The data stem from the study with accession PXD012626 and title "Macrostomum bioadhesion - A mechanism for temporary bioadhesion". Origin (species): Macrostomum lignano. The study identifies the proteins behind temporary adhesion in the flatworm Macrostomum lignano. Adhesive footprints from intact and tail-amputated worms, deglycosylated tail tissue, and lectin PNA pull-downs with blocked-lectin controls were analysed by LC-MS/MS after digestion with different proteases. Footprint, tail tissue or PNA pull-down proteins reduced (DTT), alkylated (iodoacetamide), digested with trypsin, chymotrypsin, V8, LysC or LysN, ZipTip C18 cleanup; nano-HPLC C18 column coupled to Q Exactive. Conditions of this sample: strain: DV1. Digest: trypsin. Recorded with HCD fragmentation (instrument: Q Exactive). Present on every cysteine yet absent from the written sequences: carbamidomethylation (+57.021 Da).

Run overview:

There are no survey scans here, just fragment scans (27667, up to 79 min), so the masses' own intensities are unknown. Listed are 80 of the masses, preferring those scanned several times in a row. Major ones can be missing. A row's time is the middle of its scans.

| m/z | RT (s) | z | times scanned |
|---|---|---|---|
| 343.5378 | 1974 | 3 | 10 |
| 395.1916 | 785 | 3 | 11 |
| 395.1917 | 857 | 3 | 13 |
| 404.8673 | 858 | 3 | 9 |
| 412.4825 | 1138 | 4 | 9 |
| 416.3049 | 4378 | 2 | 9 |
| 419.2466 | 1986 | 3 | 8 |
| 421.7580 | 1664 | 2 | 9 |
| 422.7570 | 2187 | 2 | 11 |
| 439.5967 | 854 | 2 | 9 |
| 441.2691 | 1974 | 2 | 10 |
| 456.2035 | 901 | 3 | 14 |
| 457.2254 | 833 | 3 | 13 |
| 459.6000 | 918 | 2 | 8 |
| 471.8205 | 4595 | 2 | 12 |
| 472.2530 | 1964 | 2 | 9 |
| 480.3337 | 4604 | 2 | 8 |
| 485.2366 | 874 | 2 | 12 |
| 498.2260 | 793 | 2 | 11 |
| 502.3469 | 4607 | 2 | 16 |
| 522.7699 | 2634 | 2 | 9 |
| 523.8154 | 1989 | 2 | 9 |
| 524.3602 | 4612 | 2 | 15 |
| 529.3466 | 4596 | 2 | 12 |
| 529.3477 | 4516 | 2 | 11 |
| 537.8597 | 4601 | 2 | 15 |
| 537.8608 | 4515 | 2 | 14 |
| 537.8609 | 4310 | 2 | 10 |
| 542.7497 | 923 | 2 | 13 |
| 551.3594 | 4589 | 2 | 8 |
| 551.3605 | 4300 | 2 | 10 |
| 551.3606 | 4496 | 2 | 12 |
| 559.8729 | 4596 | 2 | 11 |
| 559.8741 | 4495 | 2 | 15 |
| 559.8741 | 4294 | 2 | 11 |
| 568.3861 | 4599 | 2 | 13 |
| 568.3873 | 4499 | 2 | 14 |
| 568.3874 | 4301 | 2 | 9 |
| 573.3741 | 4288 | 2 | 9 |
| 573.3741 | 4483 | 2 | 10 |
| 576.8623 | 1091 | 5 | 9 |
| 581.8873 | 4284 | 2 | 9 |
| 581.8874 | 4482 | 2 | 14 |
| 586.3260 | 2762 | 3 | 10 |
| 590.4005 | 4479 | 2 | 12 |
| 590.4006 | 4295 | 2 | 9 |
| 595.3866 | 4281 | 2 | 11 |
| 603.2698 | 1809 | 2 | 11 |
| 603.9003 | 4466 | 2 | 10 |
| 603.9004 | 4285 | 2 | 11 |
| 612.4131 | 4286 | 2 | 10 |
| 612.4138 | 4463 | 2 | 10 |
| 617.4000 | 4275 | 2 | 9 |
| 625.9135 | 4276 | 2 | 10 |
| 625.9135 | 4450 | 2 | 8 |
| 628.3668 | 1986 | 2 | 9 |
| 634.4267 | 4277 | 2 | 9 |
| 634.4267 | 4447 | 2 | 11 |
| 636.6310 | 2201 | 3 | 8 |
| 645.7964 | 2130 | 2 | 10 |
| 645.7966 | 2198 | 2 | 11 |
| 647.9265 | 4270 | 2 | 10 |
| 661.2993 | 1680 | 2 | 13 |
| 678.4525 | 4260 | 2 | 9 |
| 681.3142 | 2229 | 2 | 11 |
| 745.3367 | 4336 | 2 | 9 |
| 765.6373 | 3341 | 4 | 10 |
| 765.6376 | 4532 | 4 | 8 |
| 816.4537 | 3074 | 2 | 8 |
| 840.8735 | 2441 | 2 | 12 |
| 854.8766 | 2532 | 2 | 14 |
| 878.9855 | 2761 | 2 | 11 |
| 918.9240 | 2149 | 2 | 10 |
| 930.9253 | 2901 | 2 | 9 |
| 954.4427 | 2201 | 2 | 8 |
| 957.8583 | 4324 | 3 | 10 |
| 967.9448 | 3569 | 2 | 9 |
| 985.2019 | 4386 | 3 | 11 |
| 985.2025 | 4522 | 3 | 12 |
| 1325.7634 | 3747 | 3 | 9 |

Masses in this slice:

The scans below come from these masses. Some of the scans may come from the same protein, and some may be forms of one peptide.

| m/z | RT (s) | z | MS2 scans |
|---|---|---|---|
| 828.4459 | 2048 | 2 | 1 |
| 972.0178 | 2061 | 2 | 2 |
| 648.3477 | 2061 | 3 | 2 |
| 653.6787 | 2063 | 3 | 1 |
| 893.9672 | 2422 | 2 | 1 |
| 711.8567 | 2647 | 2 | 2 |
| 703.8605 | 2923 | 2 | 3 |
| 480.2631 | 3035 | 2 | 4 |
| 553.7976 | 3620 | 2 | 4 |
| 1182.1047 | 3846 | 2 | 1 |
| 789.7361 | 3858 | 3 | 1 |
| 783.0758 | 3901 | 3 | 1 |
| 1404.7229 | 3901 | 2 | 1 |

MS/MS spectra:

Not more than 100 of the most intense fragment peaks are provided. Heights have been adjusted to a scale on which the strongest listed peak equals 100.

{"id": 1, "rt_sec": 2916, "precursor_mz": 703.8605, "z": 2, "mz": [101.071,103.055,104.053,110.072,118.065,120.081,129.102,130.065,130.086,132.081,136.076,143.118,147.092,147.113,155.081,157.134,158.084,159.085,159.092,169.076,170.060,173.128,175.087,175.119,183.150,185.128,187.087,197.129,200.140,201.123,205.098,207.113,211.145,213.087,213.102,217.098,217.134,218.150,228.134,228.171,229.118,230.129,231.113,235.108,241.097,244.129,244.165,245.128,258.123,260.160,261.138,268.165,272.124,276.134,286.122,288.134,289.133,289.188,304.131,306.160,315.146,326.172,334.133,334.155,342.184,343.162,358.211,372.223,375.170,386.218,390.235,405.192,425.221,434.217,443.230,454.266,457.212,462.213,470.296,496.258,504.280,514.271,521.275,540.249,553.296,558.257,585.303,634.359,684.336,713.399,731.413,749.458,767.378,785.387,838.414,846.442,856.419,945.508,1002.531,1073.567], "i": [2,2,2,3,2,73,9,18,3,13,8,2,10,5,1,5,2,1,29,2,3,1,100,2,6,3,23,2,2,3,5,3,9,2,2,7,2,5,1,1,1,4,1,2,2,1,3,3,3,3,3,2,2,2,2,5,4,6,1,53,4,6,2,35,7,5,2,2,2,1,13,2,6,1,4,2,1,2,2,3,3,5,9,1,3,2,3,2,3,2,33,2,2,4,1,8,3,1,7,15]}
Putative IDs:
1) FWAGVDPLMTAAK: secure
Protein: VWFD domain-containing protein (A0A1I8JE62)
Labelled peaks: 104.053 (imm(M)), 120.081 (imm(F)), 129.102 (y1-H2O+), 130.086 (y1-NH3+), 147.113 (y1+), 159.092 (imm(W)), 183.150 (internal-PL-CO), 200.140 (y2-H2O+), 201.123 (y2-NH3+), 211.145 (internal-PL), 213.087 (internal-DP), 218.150 (y2+), 228.134 (internal-AGV), 230.129 (internal-WA-CO), 244.129 (internal-TAA), 258.123 (internal-WA), 272.124 (internal-GVD), 286.122 (internal-MTA-H2O), 289.188 (y3+), 304.131 (internal-MTA), 306.160 (a2+), 315.146 (internal-WAG), 326.172 (internal-DPL), 334.155 (b2+), 342.184 (internal-PLM), 343.162 (internal-AGVD), 372.223 (y4-H2O+), 375.170 (internal-MTAA), 390.235 (y4+), 405.192 (b3+), 434.217 (a4+), 443.230 (internal-PLMT), 457.212 (internal-DPLM), 462.213 (b4+), 514.271 (internal-PLMTA), 521.275 (y5+), 585.303 (internal-PLMTAA), 634.359 (y6+), 713.399 (y7-H2O+), 731.413 (y7+), 846.442 (y8+), 945.508 (y9+), 1002.531 (y10+), 1073.567 (y11+)

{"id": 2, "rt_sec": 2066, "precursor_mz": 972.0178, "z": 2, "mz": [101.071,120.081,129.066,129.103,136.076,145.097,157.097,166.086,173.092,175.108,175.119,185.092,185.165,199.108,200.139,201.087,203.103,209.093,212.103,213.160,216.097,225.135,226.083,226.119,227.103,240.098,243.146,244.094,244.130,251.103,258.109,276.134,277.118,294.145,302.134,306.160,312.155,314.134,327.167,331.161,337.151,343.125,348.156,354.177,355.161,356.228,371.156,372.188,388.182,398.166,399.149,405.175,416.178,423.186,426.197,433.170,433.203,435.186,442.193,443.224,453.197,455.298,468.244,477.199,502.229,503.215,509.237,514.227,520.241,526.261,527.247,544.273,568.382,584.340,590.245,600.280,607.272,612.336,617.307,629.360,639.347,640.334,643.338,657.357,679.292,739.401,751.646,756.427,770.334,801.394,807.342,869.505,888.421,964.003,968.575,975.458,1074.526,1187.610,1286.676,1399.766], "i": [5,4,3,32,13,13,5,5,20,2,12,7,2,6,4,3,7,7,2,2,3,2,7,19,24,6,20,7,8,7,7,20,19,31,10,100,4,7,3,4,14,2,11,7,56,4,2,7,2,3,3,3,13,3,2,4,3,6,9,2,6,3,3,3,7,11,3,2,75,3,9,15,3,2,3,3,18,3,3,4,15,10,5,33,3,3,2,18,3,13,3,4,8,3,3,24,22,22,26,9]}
Putative IDs:
1) TAENKIVIVSSPSPVDMR: secure
Protein: VWFD domain-containing protein (A0A1I8JE62)
Labelled peaks: 145.097 (a2+), 157.097 (internal-SP-CO), 173.092 (b2+), 175.119 (y1+), 185.092 (internal-SP), 185.165 (internal-IV-CO), 201.087 (internal-AE), 213.160 (internal-IV), 216.097 (internal-EN-CO), 226.083 (internal-EN-H2O), 243.146 (internal-NK), 244.094 (internal-EN), 302.134 (b3+), 306.160 (y2+), 312.155 (internal-PVD), 354.177 (internal-ENK-H2O), 356.228 (internal-NKI), 372.188 (internal-ENK), 388.182 (a4+), 398.166 (b4-H2O+), 399.149 (b4-NH3+), 416.178 (b4+), 443.224 (internal-AENK), 455.298 (internal-NKIV), 526.261 (b5-H2O+), 527.247 (b5-NH3+), 544.273 (b5+), 600.280 (y5-NH3+), 617.307 (y5+), 629.360 (a6+), 639.347 (b6-H2O+), 640.334 (b6-NH3+), 657.357 (b6+), 739.401 (b7-NH3+), 756.427 (b7+), 801.394 (y7+), 869.505 (b8+), 888.421 (y8+), 968.575 (b9+), 975.458 (y9+), 1074.526 (y10+), 1187.610 (y11+), 1286.676 (y12+), 1399.766 (y13+)

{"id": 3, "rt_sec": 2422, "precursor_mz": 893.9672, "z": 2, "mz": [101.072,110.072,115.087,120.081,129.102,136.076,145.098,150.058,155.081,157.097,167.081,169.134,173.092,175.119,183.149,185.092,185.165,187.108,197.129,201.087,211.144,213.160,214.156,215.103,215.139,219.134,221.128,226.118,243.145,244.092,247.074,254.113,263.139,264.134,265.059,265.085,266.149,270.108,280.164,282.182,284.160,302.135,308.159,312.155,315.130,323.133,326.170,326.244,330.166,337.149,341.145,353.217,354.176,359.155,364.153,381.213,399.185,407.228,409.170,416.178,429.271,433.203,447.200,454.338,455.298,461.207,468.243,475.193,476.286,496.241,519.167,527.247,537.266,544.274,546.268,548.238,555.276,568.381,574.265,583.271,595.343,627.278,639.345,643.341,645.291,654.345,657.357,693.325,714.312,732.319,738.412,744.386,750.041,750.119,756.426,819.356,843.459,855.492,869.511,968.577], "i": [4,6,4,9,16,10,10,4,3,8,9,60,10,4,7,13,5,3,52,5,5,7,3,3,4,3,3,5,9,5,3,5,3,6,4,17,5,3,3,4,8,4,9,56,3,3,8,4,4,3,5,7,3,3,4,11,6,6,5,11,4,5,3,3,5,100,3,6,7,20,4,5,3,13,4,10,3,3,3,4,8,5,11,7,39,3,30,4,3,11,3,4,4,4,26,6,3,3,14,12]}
Relative to scan 2, the neutral mass is about 156.10 Da lighter. Shared peaks include scan 2's b2+, b3+, b4+, b5+, b6+, b7+, b8+ and b9+. Shifted by that mass: that scan's y2+ to 150.058 (y1+ here), y5+ to 461.207 (y4+ here), y7+ to 645.291 (y6+ here), y8+ to 732.319 (y7+ here), y9+ to 819.356 (y8+ here).
Putative IDs:
1) TAENKIVIVSSPSPVDM: secure
Protein: VWFD domain-containing protein (A0A1I8JE62)
Labelled peaks: 145.098 (a2+), 150.058 (y1+), 155.081 (b2-H2O+), 173.092 (b2+), 247.074 (y2-H2O+), 265.085 (y2+), 266.149 (internal-SPV-H2O), 284.160 (internal-SPV), 302.135 (b3+), 312.155 (internal-PVD), 315.130 (internal-AEN), 326.244 (internal-IVI), 359.155 (internal-SSPS), 364.153 (y3+), 381.213 (internal-PSPV), 399.185 (internal-SPVD), 416.178 (b4+), 454.338 (internal-KIVI), 455.298 (internal-NKIV), 461.207 (y4+), 496.241 (internal-PSPVD), 527.247 (b5-NH3+), 544.274 (b5+), 548.238 (y5+), 627.278 (y6-H2O+), 639.345 (b6-H2O+), 645.291 (y6+), 657.357 (b6+), 714.312 (y7-H2O+), 732.319 (y7+), 738.412 (b7-H2O+), 756.426 (b7+), 819.356 (y8+), 869.511 (b8+), 968.577 (b9+)

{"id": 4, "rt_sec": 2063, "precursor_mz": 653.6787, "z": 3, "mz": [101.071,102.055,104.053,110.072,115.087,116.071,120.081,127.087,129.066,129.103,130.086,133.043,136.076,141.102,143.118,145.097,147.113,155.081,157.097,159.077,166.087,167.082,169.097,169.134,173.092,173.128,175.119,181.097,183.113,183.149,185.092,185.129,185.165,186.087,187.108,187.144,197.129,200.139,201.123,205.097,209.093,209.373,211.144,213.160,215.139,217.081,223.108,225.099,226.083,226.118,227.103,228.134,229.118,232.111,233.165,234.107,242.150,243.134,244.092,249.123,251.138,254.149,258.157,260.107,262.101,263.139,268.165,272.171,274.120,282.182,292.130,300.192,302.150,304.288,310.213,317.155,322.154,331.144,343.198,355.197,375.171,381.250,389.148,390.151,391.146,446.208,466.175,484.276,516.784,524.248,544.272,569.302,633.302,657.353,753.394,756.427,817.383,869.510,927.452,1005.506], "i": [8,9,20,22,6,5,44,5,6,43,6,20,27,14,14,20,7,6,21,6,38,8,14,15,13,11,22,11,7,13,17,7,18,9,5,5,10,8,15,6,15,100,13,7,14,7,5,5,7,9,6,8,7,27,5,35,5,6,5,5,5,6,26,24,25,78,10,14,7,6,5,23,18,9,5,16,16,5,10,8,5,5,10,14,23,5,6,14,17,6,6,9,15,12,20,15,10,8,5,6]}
Compared with scan 2, the neutral mass is about 15.99 Da heavier. The peaks in common include that scan's b2+, b5+, b6+, b7+, b8+ and y1+. Shifted by that mass: scan 2's y2+ to 322.154, y5+ to 633.302, y7+ to 817.383.
Putative IDs:
1) TAENKIVIVSSPSPVDM[Oxidation]R: probable
Protein: VWFD domain-containing protein (A0A1I8JE62)
Labelled peaks: 102.055 (imm(E)), 104.053 (imm(M)), 145.097 (a2+), 155.081 (b2-H2O+), 173.092 (b2+), 175.119 (y1+), 258.157 (y2-CH4SO+), 317.155 (y5++), 322.154 (y2+), 544.272 (b5+), 569.302 (y5-CH4SO+), 633.302 (y5+), 657.353 (b6+), 753.394 (y7-CH4SO+), 756.427 (b7+), 817.383 (y7+), 869.510 (b8+), 927.452 (y9-CH4SO+)

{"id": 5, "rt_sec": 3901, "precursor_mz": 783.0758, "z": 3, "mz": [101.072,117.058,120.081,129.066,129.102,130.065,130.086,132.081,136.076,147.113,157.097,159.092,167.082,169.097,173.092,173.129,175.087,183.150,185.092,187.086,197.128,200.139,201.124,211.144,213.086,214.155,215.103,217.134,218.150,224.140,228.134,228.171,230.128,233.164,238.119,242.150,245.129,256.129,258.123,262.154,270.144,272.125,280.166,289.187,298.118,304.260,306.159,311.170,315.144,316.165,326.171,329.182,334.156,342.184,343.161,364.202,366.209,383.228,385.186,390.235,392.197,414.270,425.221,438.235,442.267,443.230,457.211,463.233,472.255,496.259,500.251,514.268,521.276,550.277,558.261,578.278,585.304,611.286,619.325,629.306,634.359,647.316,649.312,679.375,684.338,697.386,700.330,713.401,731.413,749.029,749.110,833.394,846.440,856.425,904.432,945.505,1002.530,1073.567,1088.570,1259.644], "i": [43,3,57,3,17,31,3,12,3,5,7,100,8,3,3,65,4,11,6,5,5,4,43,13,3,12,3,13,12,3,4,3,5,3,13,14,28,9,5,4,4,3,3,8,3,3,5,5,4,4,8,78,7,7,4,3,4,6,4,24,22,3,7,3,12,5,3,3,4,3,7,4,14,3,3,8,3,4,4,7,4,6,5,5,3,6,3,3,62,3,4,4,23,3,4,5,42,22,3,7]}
Compared with scan 1, this peptide measures about 940.50 Da heavier. Recurring here: that scan's y4+, y5+, y6+, y7+, y8+, y9+, y10+ and y11+.
Putative IDs:
1) SIQLPSAPFFWAGVDPLMTAAK: secure
Protein: VWFD domain-containing protein (A0A1I8JE62)
Labelled peaks: 101.072 (imm(Q)), 120.081 (imm(F)), 129.066 (internal-AG), 129.102 (y1-H2O+), 130.086 (y1-NH3+), 147.113 (y1+), 157.097 (internal-GV), 159.092 (imm(W)), 167.082 (internal-PS-H2O), 169.097 (internal-AP), 173.092 (internal-TA), 173.129 (a2+), 183.150 (internal-LP-CO), 185.092 (internal-PS), 200.139 (y2-H2O+), 201.124 (b2+), 211.144 (internal-LP), 213.086 (internal-DP), 214.155 (internal-IQ-CO), 215.103 (internal-VD), 217.134 (internal-PF-CO), 218.150 (y2+), 228.134 (internal-AGV), 230.128 (internal-WA-CO), 238.119 (internal-PSA-H2O), 242.150 (internal-IQ), 245.129 (internal-PF), 256.129 (internal-PSA), 258.123 (internal-WA), 272.125 (internal-GVD), 289.187 (y3+), 306.159 (internal-FW-CO), 311.170 (b3-H2O+), 315.144 (internal-WAG), 316.165 (internal-APF), 326.171 (internal-DPL), 329.182 (b3+), 334.156 (internal-FW), 342.184 (internal-PLM), 343.161 (internal-AGVD), 366.209 (y7++), 390.235 (y4+), 392.197 (internal-PFF), 414.270 (a4+), 442.267 (b4+), 443.230 (internal-PLMT), 457.211 (internal-DPLM), 463.233 (internal-APFF), 500.251 (internal-PSAPF), 514.268 (internal-PLMTA), 521.276 (y5+), 578.278 (internal-PFFW), 585.304 (internal-PLMTAA), 634.359 (y6+), 647.316 (internal-PSAPFF), 649.312 (internal-PFFWA), 679.375 (b7-H2O+), 697.386 (b7+), 713.401 (y7-H2O+), 731.413 (y7+), 846.440 (y8+), 945.505 (y9+), 1002.530 (y10+), 1073.567 (y11+), 1088.570 (b10+), 1259.644 (y12+)

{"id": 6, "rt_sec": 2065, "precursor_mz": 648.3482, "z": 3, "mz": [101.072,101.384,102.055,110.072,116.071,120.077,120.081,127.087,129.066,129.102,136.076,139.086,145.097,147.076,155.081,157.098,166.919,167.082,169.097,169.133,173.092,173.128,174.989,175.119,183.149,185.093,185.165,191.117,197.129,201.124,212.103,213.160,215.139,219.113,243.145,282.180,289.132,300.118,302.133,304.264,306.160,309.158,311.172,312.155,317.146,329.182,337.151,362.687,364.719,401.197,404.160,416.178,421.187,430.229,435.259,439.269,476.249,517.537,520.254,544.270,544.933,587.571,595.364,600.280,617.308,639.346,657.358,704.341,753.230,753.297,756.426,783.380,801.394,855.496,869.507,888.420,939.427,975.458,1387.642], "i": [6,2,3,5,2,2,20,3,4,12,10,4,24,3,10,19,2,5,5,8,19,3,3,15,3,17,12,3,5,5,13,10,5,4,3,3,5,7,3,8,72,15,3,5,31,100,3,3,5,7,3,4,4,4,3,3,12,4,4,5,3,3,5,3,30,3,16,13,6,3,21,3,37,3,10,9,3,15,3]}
The same neutral mass as scan 2, at another charge and at about the same time. Shared peaks include scan 2's b7+, b8+, y1+, y2+, y5+, y7+, y8+ and y9+.
Putative IDs:
1) TAENKIVIVSSPSPVDMR: secure
Protein: VWFD domain-containing protein (A0A1I8JE62)
Labelled peaks: 102.055 (imm(E)), 145.097 (a2+), 155.081 (b2-H2O+), 157.098 (internal-SP-CO), 167.082 (internal-SP-H2O), 169.133 (internal-PV-CO), 173.092 (b2+), 175.119 (y1+), 185.093 (internal-SP), 185.165 (internal-IV-CO), 197.129 (internal-PV), 213.160 (internal-IV), 243.145 (internal-NK), 289.132 (y2-NH3+), 302.133 (b3+), 306.160 (y2+), 309.158 (y5++), 312.155 (internal-PVD), 329.182 (b6++), 401.197 (y7++), 404.160 (y3-NH3+), 416.178 (b4+), 421.187 (y3+), 435.259 (b8++), 520.254 (y4+), 544.270 (b5+), 600.280 (y5-NH3+), 617.308 (y5+), 639.346 (b6-H2O+), 657.358 (b6+), 704.341 (y6+), 756.426 (b7+), 783.380 (y7-H2O+), 801.394 (y7+), 869.507 (b8+), 888.420 (y8+), 975.458 (y9+)

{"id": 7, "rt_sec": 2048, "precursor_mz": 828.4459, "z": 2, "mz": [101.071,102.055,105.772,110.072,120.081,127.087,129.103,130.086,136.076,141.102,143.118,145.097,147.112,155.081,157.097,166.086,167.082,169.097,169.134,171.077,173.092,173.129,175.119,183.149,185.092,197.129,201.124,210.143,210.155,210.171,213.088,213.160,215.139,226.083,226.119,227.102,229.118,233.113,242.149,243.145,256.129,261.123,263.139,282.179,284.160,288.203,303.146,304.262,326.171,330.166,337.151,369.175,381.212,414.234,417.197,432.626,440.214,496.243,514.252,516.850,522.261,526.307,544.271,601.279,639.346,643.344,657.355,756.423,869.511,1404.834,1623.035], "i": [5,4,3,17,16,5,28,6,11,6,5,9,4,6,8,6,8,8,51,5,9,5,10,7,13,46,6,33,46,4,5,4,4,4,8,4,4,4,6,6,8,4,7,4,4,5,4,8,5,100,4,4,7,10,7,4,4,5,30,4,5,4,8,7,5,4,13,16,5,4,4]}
Against scan 3, this peptide measures about 131.04 Da lighter. The peaks in common include that scan's b2+, b5+, b6+, b7+ and b8+. Shifted by that mass: scan 3's y3+ to 233.113 (y2+ here), y4+ to 330.166 (y3+ here), y5+ to 417.197 (y4+ here), y6+ to 514.252 (y5+ here), y7+ to 601.279 (y6+ here).
Putative IDs:
1) TAENKIVIVSSPSPVD: secure
Protein: VWFD domain-containing protein (A0A1I8JE62)
Labelled peaks: 102.055 (imm(E)), 145.097 (a2+), 155.081 (b2-H2O+), 173.092 (b2+), 233.113 (y2+), 284.160 (internal-SPV), 330.166 (y3+), 369.175 (internal-SPSP), 381.212 (internal-PSPV), 417.197 (y4+), 496.243 (y5-H2O+), 514.252 (y5+), 544.271 (b5+), 601.279 (y6+), 639.346 (b6-H2O+), 657.355 (b6+), 756.423 (b7+), 869.511 (b8+)

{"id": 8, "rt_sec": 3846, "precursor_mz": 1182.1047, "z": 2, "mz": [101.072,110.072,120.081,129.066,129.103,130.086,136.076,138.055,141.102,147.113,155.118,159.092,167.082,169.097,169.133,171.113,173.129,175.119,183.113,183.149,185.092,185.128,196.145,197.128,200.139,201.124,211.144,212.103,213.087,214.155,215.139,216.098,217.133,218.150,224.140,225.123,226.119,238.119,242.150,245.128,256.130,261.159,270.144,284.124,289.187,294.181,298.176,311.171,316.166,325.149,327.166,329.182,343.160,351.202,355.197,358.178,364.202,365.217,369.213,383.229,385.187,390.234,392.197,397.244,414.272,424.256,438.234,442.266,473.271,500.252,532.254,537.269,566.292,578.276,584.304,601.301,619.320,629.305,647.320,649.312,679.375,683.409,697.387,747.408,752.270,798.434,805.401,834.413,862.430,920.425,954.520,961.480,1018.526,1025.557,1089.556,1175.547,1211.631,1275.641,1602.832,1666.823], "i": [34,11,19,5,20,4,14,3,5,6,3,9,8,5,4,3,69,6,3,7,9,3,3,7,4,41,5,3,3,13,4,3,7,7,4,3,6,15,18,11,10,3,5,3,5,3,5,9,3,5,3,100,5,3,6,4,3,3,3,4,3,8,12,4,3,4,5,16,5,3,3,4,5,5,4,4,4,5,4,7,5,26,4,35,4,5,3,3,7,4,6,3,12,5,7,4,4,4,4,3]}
Relative to scan 5, the neutral mass is about 15.99 Da heavier. Recurring here: scan 5's b2+, b3+, b4+, b7+, y1+, y2+, y3+ and y4+. Moved by the same mass: that scan's y5+ to 537.269, y7+ to 747.408, y8+ to 862.430, y10+ to 1018.526, y11+ to 1089.556.
Putative IDs:
1) SIQLPSAPFFWAGVDPLM[Oxidation]TAAK: secure
Protein: VWFD domain-containing protein (A0A1I8JE62)
Labelled peaks: 101.072 (imm(Q)), 120.081 (imm(F)), 129.066 (internal-AG), 129.103 (y1-H2O+), 130.086 (y1-NH3+), 141.102 (internal-AP-CO), 147.113 (y1+), 159.092 (imm(W)), 167.082 (internal-PS-H2O), 169.097 (internal-AP), 173.129 (a2+), 183.113 (b2-H2O+), 183.149 (internal-LP-CO), 185.092 (internal-PS), 200.139 (y2-H2O+), 201.124 (b2+), 211.144 (internal-LP), 213.087 (internal-DP), 214.155 (internal-IQ-CO), 217.133 (internal-PF-CO), 218.150 (y2+), 238.119 (internal-PSA-H2O), 242.150 (internal-IQ), 245.128 (internal-PF), 256.130 (internal-PSA), 289.187 (y3+), 298.176 (internal-LPS), 311.171 (b3-H2O+), 316.166 (internal-APF), 329.182 (b3+), 343.160 (internal-AGVD), 358.178 (internal-PLM[Oxidation]), 369.213 (internal-LPSA), 390.234 (y4+), 392.197 (internal-PFF), 414.272 (a4+), 424.256 (b4-H2O+), 442.266 (b4+), 473.271 (y5-CH4SO+), 500.252 (internal-PSAPF), 537.269 (y5+), 578.276 (internal-PFFW), 601.301 (internal-PLM[Oxidation]TAA), 647.320 (internal-PSAPFF), 649.312 (internal-PFFWA), 679.375 (b7-H2O+), 683.409 (y7-CH4SO+), 697.387 (b7+), 747.408 (y7+), 798.434 (y8-CH4SO+), 862.430 (y8+), 954.520 (y10-CH4SO+), 961.480 (y18++), 1018.526 (y10+), 1025.557 (y11-CH4SO+), 1089.556 (y11+), 1275.641 (y12+), 1602.832 (y15-CH4SO+), 1666.823 (y15+)

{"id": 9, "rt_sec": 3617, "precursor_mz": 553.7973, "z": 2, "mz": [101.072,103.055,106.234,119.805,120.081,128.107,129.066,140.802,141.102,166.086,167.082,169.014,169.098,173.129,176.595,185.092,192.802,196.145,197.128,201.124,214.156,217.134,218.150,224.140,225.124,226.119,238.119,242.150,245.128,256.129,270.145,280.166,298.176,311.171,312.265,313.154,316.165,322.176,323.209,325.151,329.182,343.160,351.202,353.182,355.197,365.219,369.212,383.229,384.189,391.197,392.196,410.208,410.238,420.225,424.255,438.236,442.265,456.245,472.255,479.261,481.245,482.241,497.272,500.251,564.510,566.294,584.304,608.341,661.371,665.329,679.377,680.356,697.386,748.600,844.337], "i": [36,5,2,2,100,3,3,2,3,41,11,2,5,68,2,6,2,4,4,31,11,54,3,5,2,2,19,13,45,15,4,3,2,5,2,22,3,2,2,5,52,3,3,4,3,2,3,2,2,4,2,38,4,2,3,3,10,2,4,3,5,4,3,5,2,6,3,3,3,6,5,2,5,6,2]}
Against scan 5, the neutral mass is about 1240.63 Da lighter. Shared peaks include that scan's b2+, b3+, b4+ and b7+.
Putative IDs:
1) SIQLPSAPFF: secure
Protein: VWFD domain-containing protein (A0A1I8JE62)
Labelled peaks: 101.072 (imm(Q)), 120.081 (imm(F)), 141.102 (internal-AP-CO), 166.086 (y1+), 167.082 (internal-PS-H2O), 169.098 (internal-AP), 173.129 (a2+), 185.092 (internal-PS), 201.124 (b2+), 214.156 (internal-IQ-CO), 217.134 (internal-PF-CO), 238.119 (internal-PSA-H2O), 242.150 (internal-IQ), 245.128 (internal-PF), 256.129 (internal-PSA), 280.166 (internal-LPS-H2O), 298.176 (internal-LPS), 311.171 (b3-H2O+), 313.154 (y2+), 316.165 (internal-APF), 329.182 (b3+), 353.182 (internal-PSAP), 369.212 (internal-LPSA), 392.196 (y3-H2O+), 410.208 (y3+), 424.255 (b4-H2O+), 442.265 (b4+), 481.245 (y4+), 500.251 (internal-PSAPF), 608.341 (b6-H2O+), 665.329 (y6+), 679.377 (b7-H2O+), 680.356 (b7-NH3+), 697.386 (b7+)

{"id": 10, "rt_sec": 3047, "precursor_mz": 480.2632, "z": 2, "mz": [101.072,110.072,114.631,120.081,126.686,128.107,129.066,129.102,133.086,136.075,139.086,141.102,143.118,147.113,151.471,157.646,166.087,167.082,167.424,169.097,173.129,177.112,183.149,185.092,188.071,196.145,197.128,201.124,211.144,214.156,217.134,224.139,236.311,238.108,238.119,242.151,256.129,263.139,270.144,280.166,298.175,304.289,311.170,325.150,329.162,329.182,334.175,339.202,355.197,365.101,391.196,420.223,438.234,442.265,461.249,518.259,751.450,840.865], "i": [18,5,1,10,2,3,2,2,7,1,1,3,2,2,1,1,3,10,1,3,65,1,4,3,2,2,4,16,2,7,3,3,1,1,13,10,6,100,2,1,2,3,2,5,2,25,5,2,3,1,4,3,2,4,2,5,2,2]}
Against scan 9, the neutral mass is about 147.07 Da lighter. Shared peaks include scan 9's b2+, b3+, b4+ and y1+. Shifted by that mass: that scan's y3+ to 263.139 (y2+ here), y4+ to 334.175 (y3+ here), y6+ to 518.259 (y5+ here).
Putative IDs:
1) SIQLPSAPF: secure
Protein: VWFD domain-containing protein (A0A1I8JE62)
Labelled peaks: 101.072 (imm(Q)), 120.081 (imm(F)), 141.102 (internal-AP-CO), 166.087 (y1+), 167.082 (internal-PS-H2O), 169.097 (internal-AP), 173.129 (a2+), 183.149 (internal-LP-CO), 185.092 (internal-PS), 201.124 (b2+), 211.144 (internal-LP), 214.156 (internal-IQ-CO), 238.119 (internal-PSA-H2O), 242.151 (internal-IQ), 256.129 (internal-PSA), 263.139 (y2+), 280.166 (internal-LPS-H2O), 298.175 (internal-LPS), 311.170 (b3-H2O+), 329.182 (b3+), 334.175 (y3+), 339.202 (internal-QLP), 442.265 (b4+), 518.259 (y5+)

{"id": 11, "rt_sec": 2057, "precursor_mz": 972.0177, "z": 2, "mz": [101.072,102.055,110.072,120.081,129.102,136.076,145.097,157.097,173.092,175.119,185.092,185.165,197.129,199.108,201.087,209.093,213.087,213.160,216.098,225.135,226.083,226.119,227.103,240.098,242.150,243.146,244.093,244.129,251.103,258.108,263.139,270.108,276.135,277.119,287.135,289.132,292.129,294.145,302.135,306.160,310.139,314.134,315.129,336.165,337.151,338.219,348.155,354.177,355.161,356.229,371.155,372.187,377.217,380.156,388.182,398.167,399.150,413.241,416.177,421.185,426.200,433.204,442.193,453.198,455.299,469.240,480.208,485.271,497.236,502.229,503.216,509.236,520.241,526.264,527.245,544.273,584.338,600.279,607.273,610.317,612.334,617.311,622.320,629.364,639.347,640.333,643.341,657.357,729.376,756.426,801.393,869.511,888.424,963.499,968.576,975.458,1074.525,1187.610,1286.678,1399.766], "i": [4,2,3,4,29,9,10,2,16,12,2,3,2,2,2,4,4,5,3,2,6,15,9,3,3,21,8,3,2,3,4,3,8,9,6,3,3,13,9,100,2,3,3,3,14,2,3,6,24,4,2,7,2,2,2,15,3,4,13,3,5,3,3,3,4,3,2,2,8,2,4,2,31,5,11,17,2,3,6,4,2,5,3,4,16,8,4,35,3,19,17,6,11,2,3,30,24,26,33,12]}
Same precursor as scan 2 and at about the same time. Shared peaks include scan 2's y5+, y7+, y8+, y9+, y10+, y11+, y12+ and y13+.
Putative IDs:
1) TAENKIVIVSSPSPVDMR: secure
Protein: VWFD domain-containing protein (A0A1I8JE62)
Labelled peaks: 102.055 (imm(E)), 145.097 (a2+), 157.097 (internal-SP-CO), 173.092 (b2+), 175.119 (y1+), 185.092 (internal-SP), 185.165 (internal-IV-CO), 197.129 (internal-PV), 201.087 (internal-AE), 213.160 (internal-IV), 216.098 (internal-EN-CO), 226.083 (internal-EN-H2O), 243.146 (internal-NK), 244.093 (internal-EN), 289.132 (y2-NH3+), 302.135 (b3+), 306.160 (y2+), 315.129 (internal-AEN), 354.177 (internal-ENK-H2O), 356.229 (internal-NKI), 372.187 (internal-ENK), 388.182 (a4+), 398.167 (b4-H2O+), 399.150 (b4-NH3+), 416.177 (b4+), 421.185 (y3+), 455.299 (internal-NKIV), 485.271 (internal-ENKI), 526.264 (b5-H2O+), 527.245 (b5-NH3+), 544.273 (b5+), 600.279 (y5-NH3+), 617.311 (y5+), 629.364 (a6+), 639.347 (b6-H2O+), 640.333 (b6-NH3+), 657.357 (b6+), 756.426 (b7+), 801.393 (y7+), 869.511 (b8+), 888.424 (y8+), 963.499 (prec-NH3++), 968.576 (b9+), 975.458 (y9+), 1074.525 (y10+), 1187.610 (y11+), 1286.678 (y12+), 1399.766 (y13+)

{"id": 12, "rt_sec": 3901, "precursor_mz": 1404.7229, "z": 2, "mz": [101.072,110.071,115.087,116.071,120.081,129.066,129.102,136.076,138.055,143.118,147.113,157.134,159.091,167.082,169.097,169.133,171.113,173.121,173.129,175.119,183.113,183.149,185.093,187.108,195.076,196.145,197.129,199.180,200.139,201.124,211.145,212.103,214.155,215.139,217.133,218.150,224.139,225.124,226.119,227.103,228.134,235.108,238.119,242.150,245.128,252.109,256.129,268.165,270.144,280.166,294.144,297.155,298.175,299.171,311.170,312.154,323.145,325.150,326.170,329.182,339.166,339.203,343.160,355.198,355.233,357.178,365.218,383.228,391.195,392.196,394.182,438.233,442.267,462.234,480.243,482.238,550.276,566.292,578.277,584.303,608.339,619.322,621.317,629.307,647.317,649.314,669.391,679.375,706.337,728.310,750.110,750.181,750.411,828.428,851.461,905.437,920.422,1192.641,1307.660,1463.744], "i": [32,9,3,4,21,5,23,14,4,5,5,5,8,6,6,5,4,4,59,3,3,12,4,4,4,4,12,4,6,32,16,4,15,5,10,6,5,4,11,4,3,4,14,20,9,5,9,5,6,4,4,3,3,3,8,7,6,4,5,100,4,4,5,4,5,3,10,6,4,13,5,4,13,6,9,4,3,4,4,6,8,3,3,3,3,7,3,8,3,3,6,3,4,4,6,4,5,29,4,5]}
Compared with scan 5, this peptide measures about 461.23 Da heavier. The peaks in common include that scan's b2+, b3+, b4+, y1+ and y2+. Shifted by that mass: scan 5's y3+ to 750.411 (y7+ here), y4+ to 851.461 (y8+ here), y7+ to 1192.641 (y11+ here), y8+ to 1307.660 (y12+ here), y10+ to 1463.744 (y14+ here).
Putative IDs:
1) SIQLPSAPFFWAGVDPLMTAAKDFAK: secure
Protein: VWFD domain-containing protein (A0A1I8JE62)
Labelled peaks: 101.072 (imm(Q)), 120.081 (imm(F)), 129.066 (internal-AG), 129.102 (y1-H2O+), 147.113 (y1+), 159.091 (imm(W)), 167.082 (internal-PS-H2O), 169.097 (internal-AP), 173.129 (a2+), 183.113 (b2-H2O+), 183.149 (internal-LP-CO), 185.093 (internal-PS), 200.139 (y2-H2O+), 201.124 (b2+), 211.145 (internal-LP), 214.155 (internal-IQ-CO), 217.133 (internal-PF-CO), 218.150 (y2+), 228.134 (internal-AGV), 238.119 (internal-PSA-H2O), 242.150 (internal-IQ), 245.128 (internal-PF), 256.129 (internal-PSA), 280.166 (internal-LPS-H2O), 298.175 (internal-LPS), 311.170 (b3-H2O+), 312.154 (b3-NH3+), 326.170 (internal-DPL), 329.182 (b3+), 339.203 (internal-QLP), 343.160 (internal-AGVD), 355.233 (internal-IQL), 365.218 (y3+), 391.195 (internal-KDF), 392.196 (internal-PFF), 442.267 (b4+), 462.234 (y4-H2O+), 480.243 (y4+), 578.277 (internal-PFFW), 608.339 (y5+), 647.317 (internal-PSAPFF), 649.314 (internal-PFFWA), 679.375 (y6+), 706.337 (internal-PFFWAG), 750.411 (y7+), 851.461 (y8+), 1192.641 (y11+), 1307.660 (y12+), 1463.744 (y14+)

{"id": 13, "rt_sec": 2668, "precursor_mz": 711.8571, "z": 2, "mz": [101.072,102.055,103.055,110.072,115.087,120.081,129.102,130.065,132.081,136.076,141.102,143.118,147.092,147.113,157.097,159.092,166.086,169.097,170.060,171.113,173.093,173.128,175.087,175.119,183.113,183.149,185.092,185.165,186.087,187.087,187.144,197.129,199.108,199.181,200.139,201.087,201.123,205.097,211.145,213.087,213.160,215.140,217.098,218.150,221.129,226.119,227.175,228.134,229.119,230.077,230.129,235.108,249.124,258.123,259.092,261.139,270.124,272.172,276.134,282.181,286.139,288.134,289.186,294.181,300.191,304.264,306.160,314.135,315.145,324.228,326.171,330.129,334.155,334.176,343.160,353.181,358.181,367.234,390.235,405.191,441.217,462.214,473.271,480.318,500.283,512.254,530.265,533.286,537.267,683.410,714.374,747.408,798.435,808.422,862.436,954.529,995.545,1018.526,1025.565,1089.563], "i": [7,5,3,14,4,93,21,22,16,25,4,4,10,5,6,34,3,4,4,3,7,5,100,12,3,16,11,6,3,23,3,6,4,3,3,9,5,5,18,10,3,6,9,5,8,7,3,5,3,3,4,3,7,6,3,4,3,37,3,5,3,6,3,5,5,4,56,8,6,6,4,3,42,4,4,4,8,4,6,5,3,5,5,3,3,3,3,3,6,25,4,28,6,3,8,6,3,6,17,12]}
Relative to scan 1, the neutral mass is about 15.99 Da heavier. Recurring here: scan 1's b2+, b3+, b4+, y1+, y2+, y3+ and y4+. Shifted by that mass: that scan's y5+ to 537.267, y7+ to 747.408, y8+ to 862.436, y10+ to 1018.526, y11+ to 1089.563.
Putative IDs:
1) FWAGVDPLM[Oxidation]TAAK: secure
Protein: VWFD domain-containing protein (A0A1I8JE62)
Labelled peaks: 120.081 (imm(F)), 129.102 (y1-H2O+), 147.113 (y1+), 159.092 (imm(W)), 200.139 (y2-H2O+), 201.123 (y2-NH3+), 218.150 (y2+), 228.134 (internal-AGV), 289.186 (y3+), 306.160 (a2+), 315.145 (internal-WAG), 326.171 (internal-DPL), 334.155 (b2+), 343.160 (internal-AGVD), 358.181 (internal-PLM[Oxidation]), 390.235 (y4+), 405.191 (b3+), 462.214 (b4+), 473.271 (y5-CH4SO+), 530.265 (internal-PLM[Oxidation]TA), 537.267 (y5+), 683.410 (y7-CH4SO+), 747.408 (y7+), 798.435 (y8-CH4SO+), 862.436 (y8+), 954.529 (y10-CH4SO+), 1018.526 (y10+), 1025.565 (y11-CH4SO+), 1089.563 (y11+)

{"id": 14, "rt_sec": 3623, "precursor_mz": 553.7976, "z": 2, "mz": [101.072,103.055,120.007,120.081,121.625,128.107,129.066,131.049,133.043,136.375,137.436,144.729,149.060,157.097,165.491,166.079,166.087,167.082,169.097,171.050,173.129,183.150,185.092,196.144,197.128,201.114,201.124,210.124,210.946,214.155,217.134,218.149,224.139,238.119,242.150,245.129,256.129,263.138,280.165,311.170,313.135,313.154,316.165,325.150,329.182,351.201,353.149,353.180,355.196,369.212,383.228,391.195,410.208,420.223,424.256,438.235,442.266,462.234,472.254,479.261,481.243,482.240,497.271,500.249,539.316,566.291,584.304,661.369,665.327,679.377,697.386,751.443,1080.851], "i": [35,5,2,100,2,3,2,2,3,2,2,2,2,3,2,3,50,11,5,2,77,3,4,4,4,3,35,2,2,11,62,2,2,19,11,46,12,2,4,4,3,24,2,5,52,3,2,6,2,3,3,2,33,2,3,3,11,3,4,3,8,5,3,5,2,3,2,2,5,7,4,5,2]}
Same precursor as scan 9 and at about the same time. The peaks in common include scan 9's b3+, b4+, b7+, y1+, y2+, y3+, y4+ and y6+.
Putative IDs:
1) SIQLPSAPFF: secure
Protein: VWFD domain-containing protein (A0A1I8JE62)
Labelled peaks: 101.072 (imm(Q)), 120.081 (imm(F)), 157.097 (internal-PS-CO), 166.087 (y1+), 167.082 (internal-PS-H2O), 169.097 (internal-AP), 173.129 (a2+), 185.092 (internal-PS), 201.124 (b2+), 214.155 (internal-IQ-CO), 217.134 (internal-PF-CO), 238.119 (internal-PSA-H2O), 242.150 (internal-IQ), 245.129 (internal-PF), 256.129 (internal-PSA), 311.170 (b3-H2O+), 313.154 (y2+), 316.165 (internal-APF), 329.182 (b3+), 353.180 (internal-PSAP), 369.212 (internal-LPSA), 410.208 (y3+), 424.256 (b4-H2O+), 442.266 (b4+), 481.243 (y4+), 500.249 (internal-PSAPF), 539.316 (b5+), 665.327 (y6+), 679.377 (b7-H2O+), 697.386 (b7+)

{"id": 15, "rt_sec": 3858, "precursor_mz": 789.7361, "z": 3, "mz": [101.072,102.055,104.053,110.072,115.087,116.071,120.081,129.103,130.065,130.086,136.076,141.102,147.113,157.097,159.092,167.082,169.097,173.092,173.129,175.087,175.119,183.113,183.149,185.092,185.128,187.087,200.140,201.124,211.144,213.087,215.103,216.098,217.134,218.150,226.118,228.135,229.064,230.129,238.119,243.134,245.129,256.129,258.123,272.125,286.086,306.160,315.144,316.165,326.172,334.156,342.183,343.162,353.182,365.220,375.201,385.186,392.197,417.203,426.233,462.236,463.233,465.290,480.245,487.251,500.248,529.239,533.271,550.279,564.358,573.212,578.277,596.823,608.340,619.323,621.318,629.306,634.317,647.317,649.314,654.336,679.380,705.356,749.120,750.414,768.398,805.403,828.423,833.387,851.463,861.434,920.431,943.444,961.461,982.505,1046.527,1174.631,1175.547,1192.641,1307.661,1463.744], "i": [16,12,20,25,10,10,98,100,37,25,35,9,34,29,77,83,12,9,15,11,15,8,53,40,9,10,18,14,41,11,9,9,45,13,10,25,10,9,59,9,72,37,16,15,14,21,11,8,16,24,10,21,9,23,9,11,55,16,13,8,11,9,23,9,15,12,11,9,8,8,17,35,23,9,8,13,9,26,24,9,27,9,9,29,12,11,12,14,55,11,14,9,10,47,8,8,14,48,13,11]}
Against scan 12, the neutral mass is about 441.24 Da lighter. The peaks in common include scan 12's y4+, y5+, y6+, y7+, y8+, y11+, y12+ and y14+.
Putative IDs:
1) PSAPFFWAGVDPLMTAAKDFAK: secure
Protein: VWFD domain-containing protein (A0A1I8JE62)
Labelled peaks: 104.053 (imm(M)), 120.081 (imm(F)), 129.103 (y1-H2O+), 130.086 (y1-NH3+), 141.102 (internal-AP-CO), 147.113 (y1+), 157.097 (a2+), 159.092 (imm(W)), 167.082 (b2-H2O+), 169.097 (internal-AP), 173.092 (internal-TA), 183.113 (y3++), 183.149 (internal-PL-CO), 185.092 (b2+), 200.140 (y2-H2O+), 201.124 (y2-NH3+), 211.144 (internal-PL), 213.087 (internal-DP), 215.103 (internal-VD), 217.134 (internal-PF-CO), 218.150 (y2+), 228.135 (a3+), 230.129 (internal-WA-CO), 238.119 (b3-H2O+), 245.129 (internal-PF), 256.129 (b3+), 258.123 (internal-WA), 272.125 (internal-GVD), 306.160 (internal-FW-CO), 315.144 (internal-WAG), 316.165 (internal-APF), 326.172 (internal-DPL), 334.156 (internal-FW), 342.183 (internal-PLM), 343.162 (internal-AGVD), 353.182 (b4+), 365.220 (y3+), 392.197 (internal-PFF), 426.233 (y8++), 462.236 (y4-H2O+), 463.233 (internal-APFF), 480.245 (y4+), 500.248 (b5+), 578.277 (internal-PFFW), 596.823 (y11++), 608.340 (y5+), 619.323 (a6+), 629.306 (b6-H2O+), 647.317 (b6+), 649.314 (internal-PFFWA), 654.336 (y12++), 679.380 (y6+), 750.414 (y7+), 851.463 (y8+), 943.444 (b9-H2O+), 961.461 (b9+), 982.505 (y9+), 1174.631 (y11-H2O+), 1175.547 (b11+), 1192.641 (y11+), 1307.661 (y12+), 1463.744 (y14+)

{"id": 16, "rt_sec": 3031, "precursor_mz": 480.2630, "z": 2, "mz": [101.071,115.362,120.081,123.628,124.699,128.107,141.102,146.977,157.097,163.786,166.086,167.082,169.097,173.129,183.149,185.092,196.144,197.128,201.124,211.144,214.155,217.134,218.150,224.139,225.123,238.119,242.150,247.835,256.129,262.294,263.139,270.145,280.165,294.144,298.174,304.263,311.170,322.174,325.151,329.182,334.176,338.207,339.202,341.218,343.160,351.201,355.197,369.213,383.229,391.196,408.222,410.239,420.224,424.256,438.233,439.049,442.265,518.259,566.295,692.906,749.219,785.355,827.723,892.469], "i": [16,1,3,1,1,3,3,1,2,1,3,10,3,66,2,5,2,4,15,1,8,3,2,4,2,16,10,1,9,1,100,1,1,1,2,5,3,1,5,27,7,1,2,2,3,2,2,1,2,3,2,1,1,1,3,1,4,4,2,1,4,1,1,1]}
Same precursor as scan 10 and at about the same time. Recurring here: scan 10's b2+, b3+, b4+, y1+, y2+, y3+ and y5+.
Putative IDs:
1) SIQLPSAPF: secure
Protein: VWFD domain-containing protein (A0A1I8JE62)
Labelled peaks: 101.071 (imm(Q)), 120.081 (imm(F)), 141.102 (internal-AP-CO), 157.097 (internal-PS-CO), 166.086 (y1+), 167.082 (internal-PS-H2O), 169.097 (internal-AP), 173.129 (a2+), 183.149 (internal-LP-CO), 185.092 (internal-PS), 201.124 (b2+), 211.144 (internal-LP), 214.155 (internal-IQ-CO), 238.119 (internal-PSA-H2O), 242.150 (internal-IQ), 256.129 (internal-PSA), 263.139 (y2+), 280.165 (internal-LPS-H2O), 298.174 (internal-LPS), 311.170 (b3-H2O+), 329.182 (b3+), 334.176 (y3+), 339.202 (internal-QLP), 369.213 (internal-LPSA), 424.256 (b4-H2O+), 442.265 (b4+), 518.259 (y5+)

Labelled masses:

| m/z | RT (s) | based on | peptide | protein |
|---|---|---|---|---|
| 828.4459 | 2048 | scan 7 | TAENKIVIVSSPSPVD | VWFD domain-containing protein (A0A1I8JE62) |
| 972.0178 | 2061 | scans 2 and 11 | TAENKIVIVSSPSPVDMR | VWFD domain-containing protein (A0A1I8JE62) |
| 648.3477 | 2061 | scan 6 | TAENKIVIVSSPSPVDMR | VWFD domain-containing protein (A0A1I8JE62) |
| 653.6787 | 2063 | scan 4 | TAENKIVIVSSPSPVDM[Oxidation]R | VWFD domain-containing protein (A0A1I8JE62) |
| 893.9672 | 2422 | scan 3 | TAENKIVIVSSPSPVDM | VWFD domain-containing protein (A0A1I8JE62) |
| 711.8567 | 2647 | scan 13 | FWAGVDPLM[Oxidation]TAAK | VWFD domain-containing protein (A0A1I8JE62) |
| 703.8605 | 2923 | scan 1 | FWAGVDPLMTAAK | VWFD domain-containing protein (A0A1I8JE62) |
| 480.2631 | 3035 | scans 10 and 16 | SIQLPSAPF | VWFD domain-containing protein (A0A1I8JE62) |
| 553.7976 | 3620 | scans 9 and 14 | SIQLPSAPFF | VWFD domain-containing protein (A0A1I8JE62) |
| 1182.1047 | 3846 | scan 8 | SIQLPSAPFFWAGVDPLM[Oxidation]TAAK | VWFD domain-containing protein (A0A1I8JE62) |
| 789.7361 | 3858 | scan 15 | PSAPFFWAGVDPLMTAAKDFAK | VWFD domain-containing protein (A0A1I8JE62) |
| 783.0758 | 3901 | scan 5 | SIQLPSAPFFWAGVDPLMTAAK | VWFD domain-containing protein (A0A1I8JE62) |
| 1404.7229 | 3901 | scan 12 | SIQLPSAPFFWAGVDPLMTAAKDFAK | VWFD domain-containing protein (A0A1I8JE62) |

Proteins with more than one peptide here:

- Scans 1, 2, 3, 4, 5, 6, 7, 8, 9, 10, 11, 12, 13, 14, 15 and 16: 9 peptides of VWFD domain-containing protein (A0A1I8JE62). These scans cover residues 1368-1385 and 1402-1427 of its 2081 residues.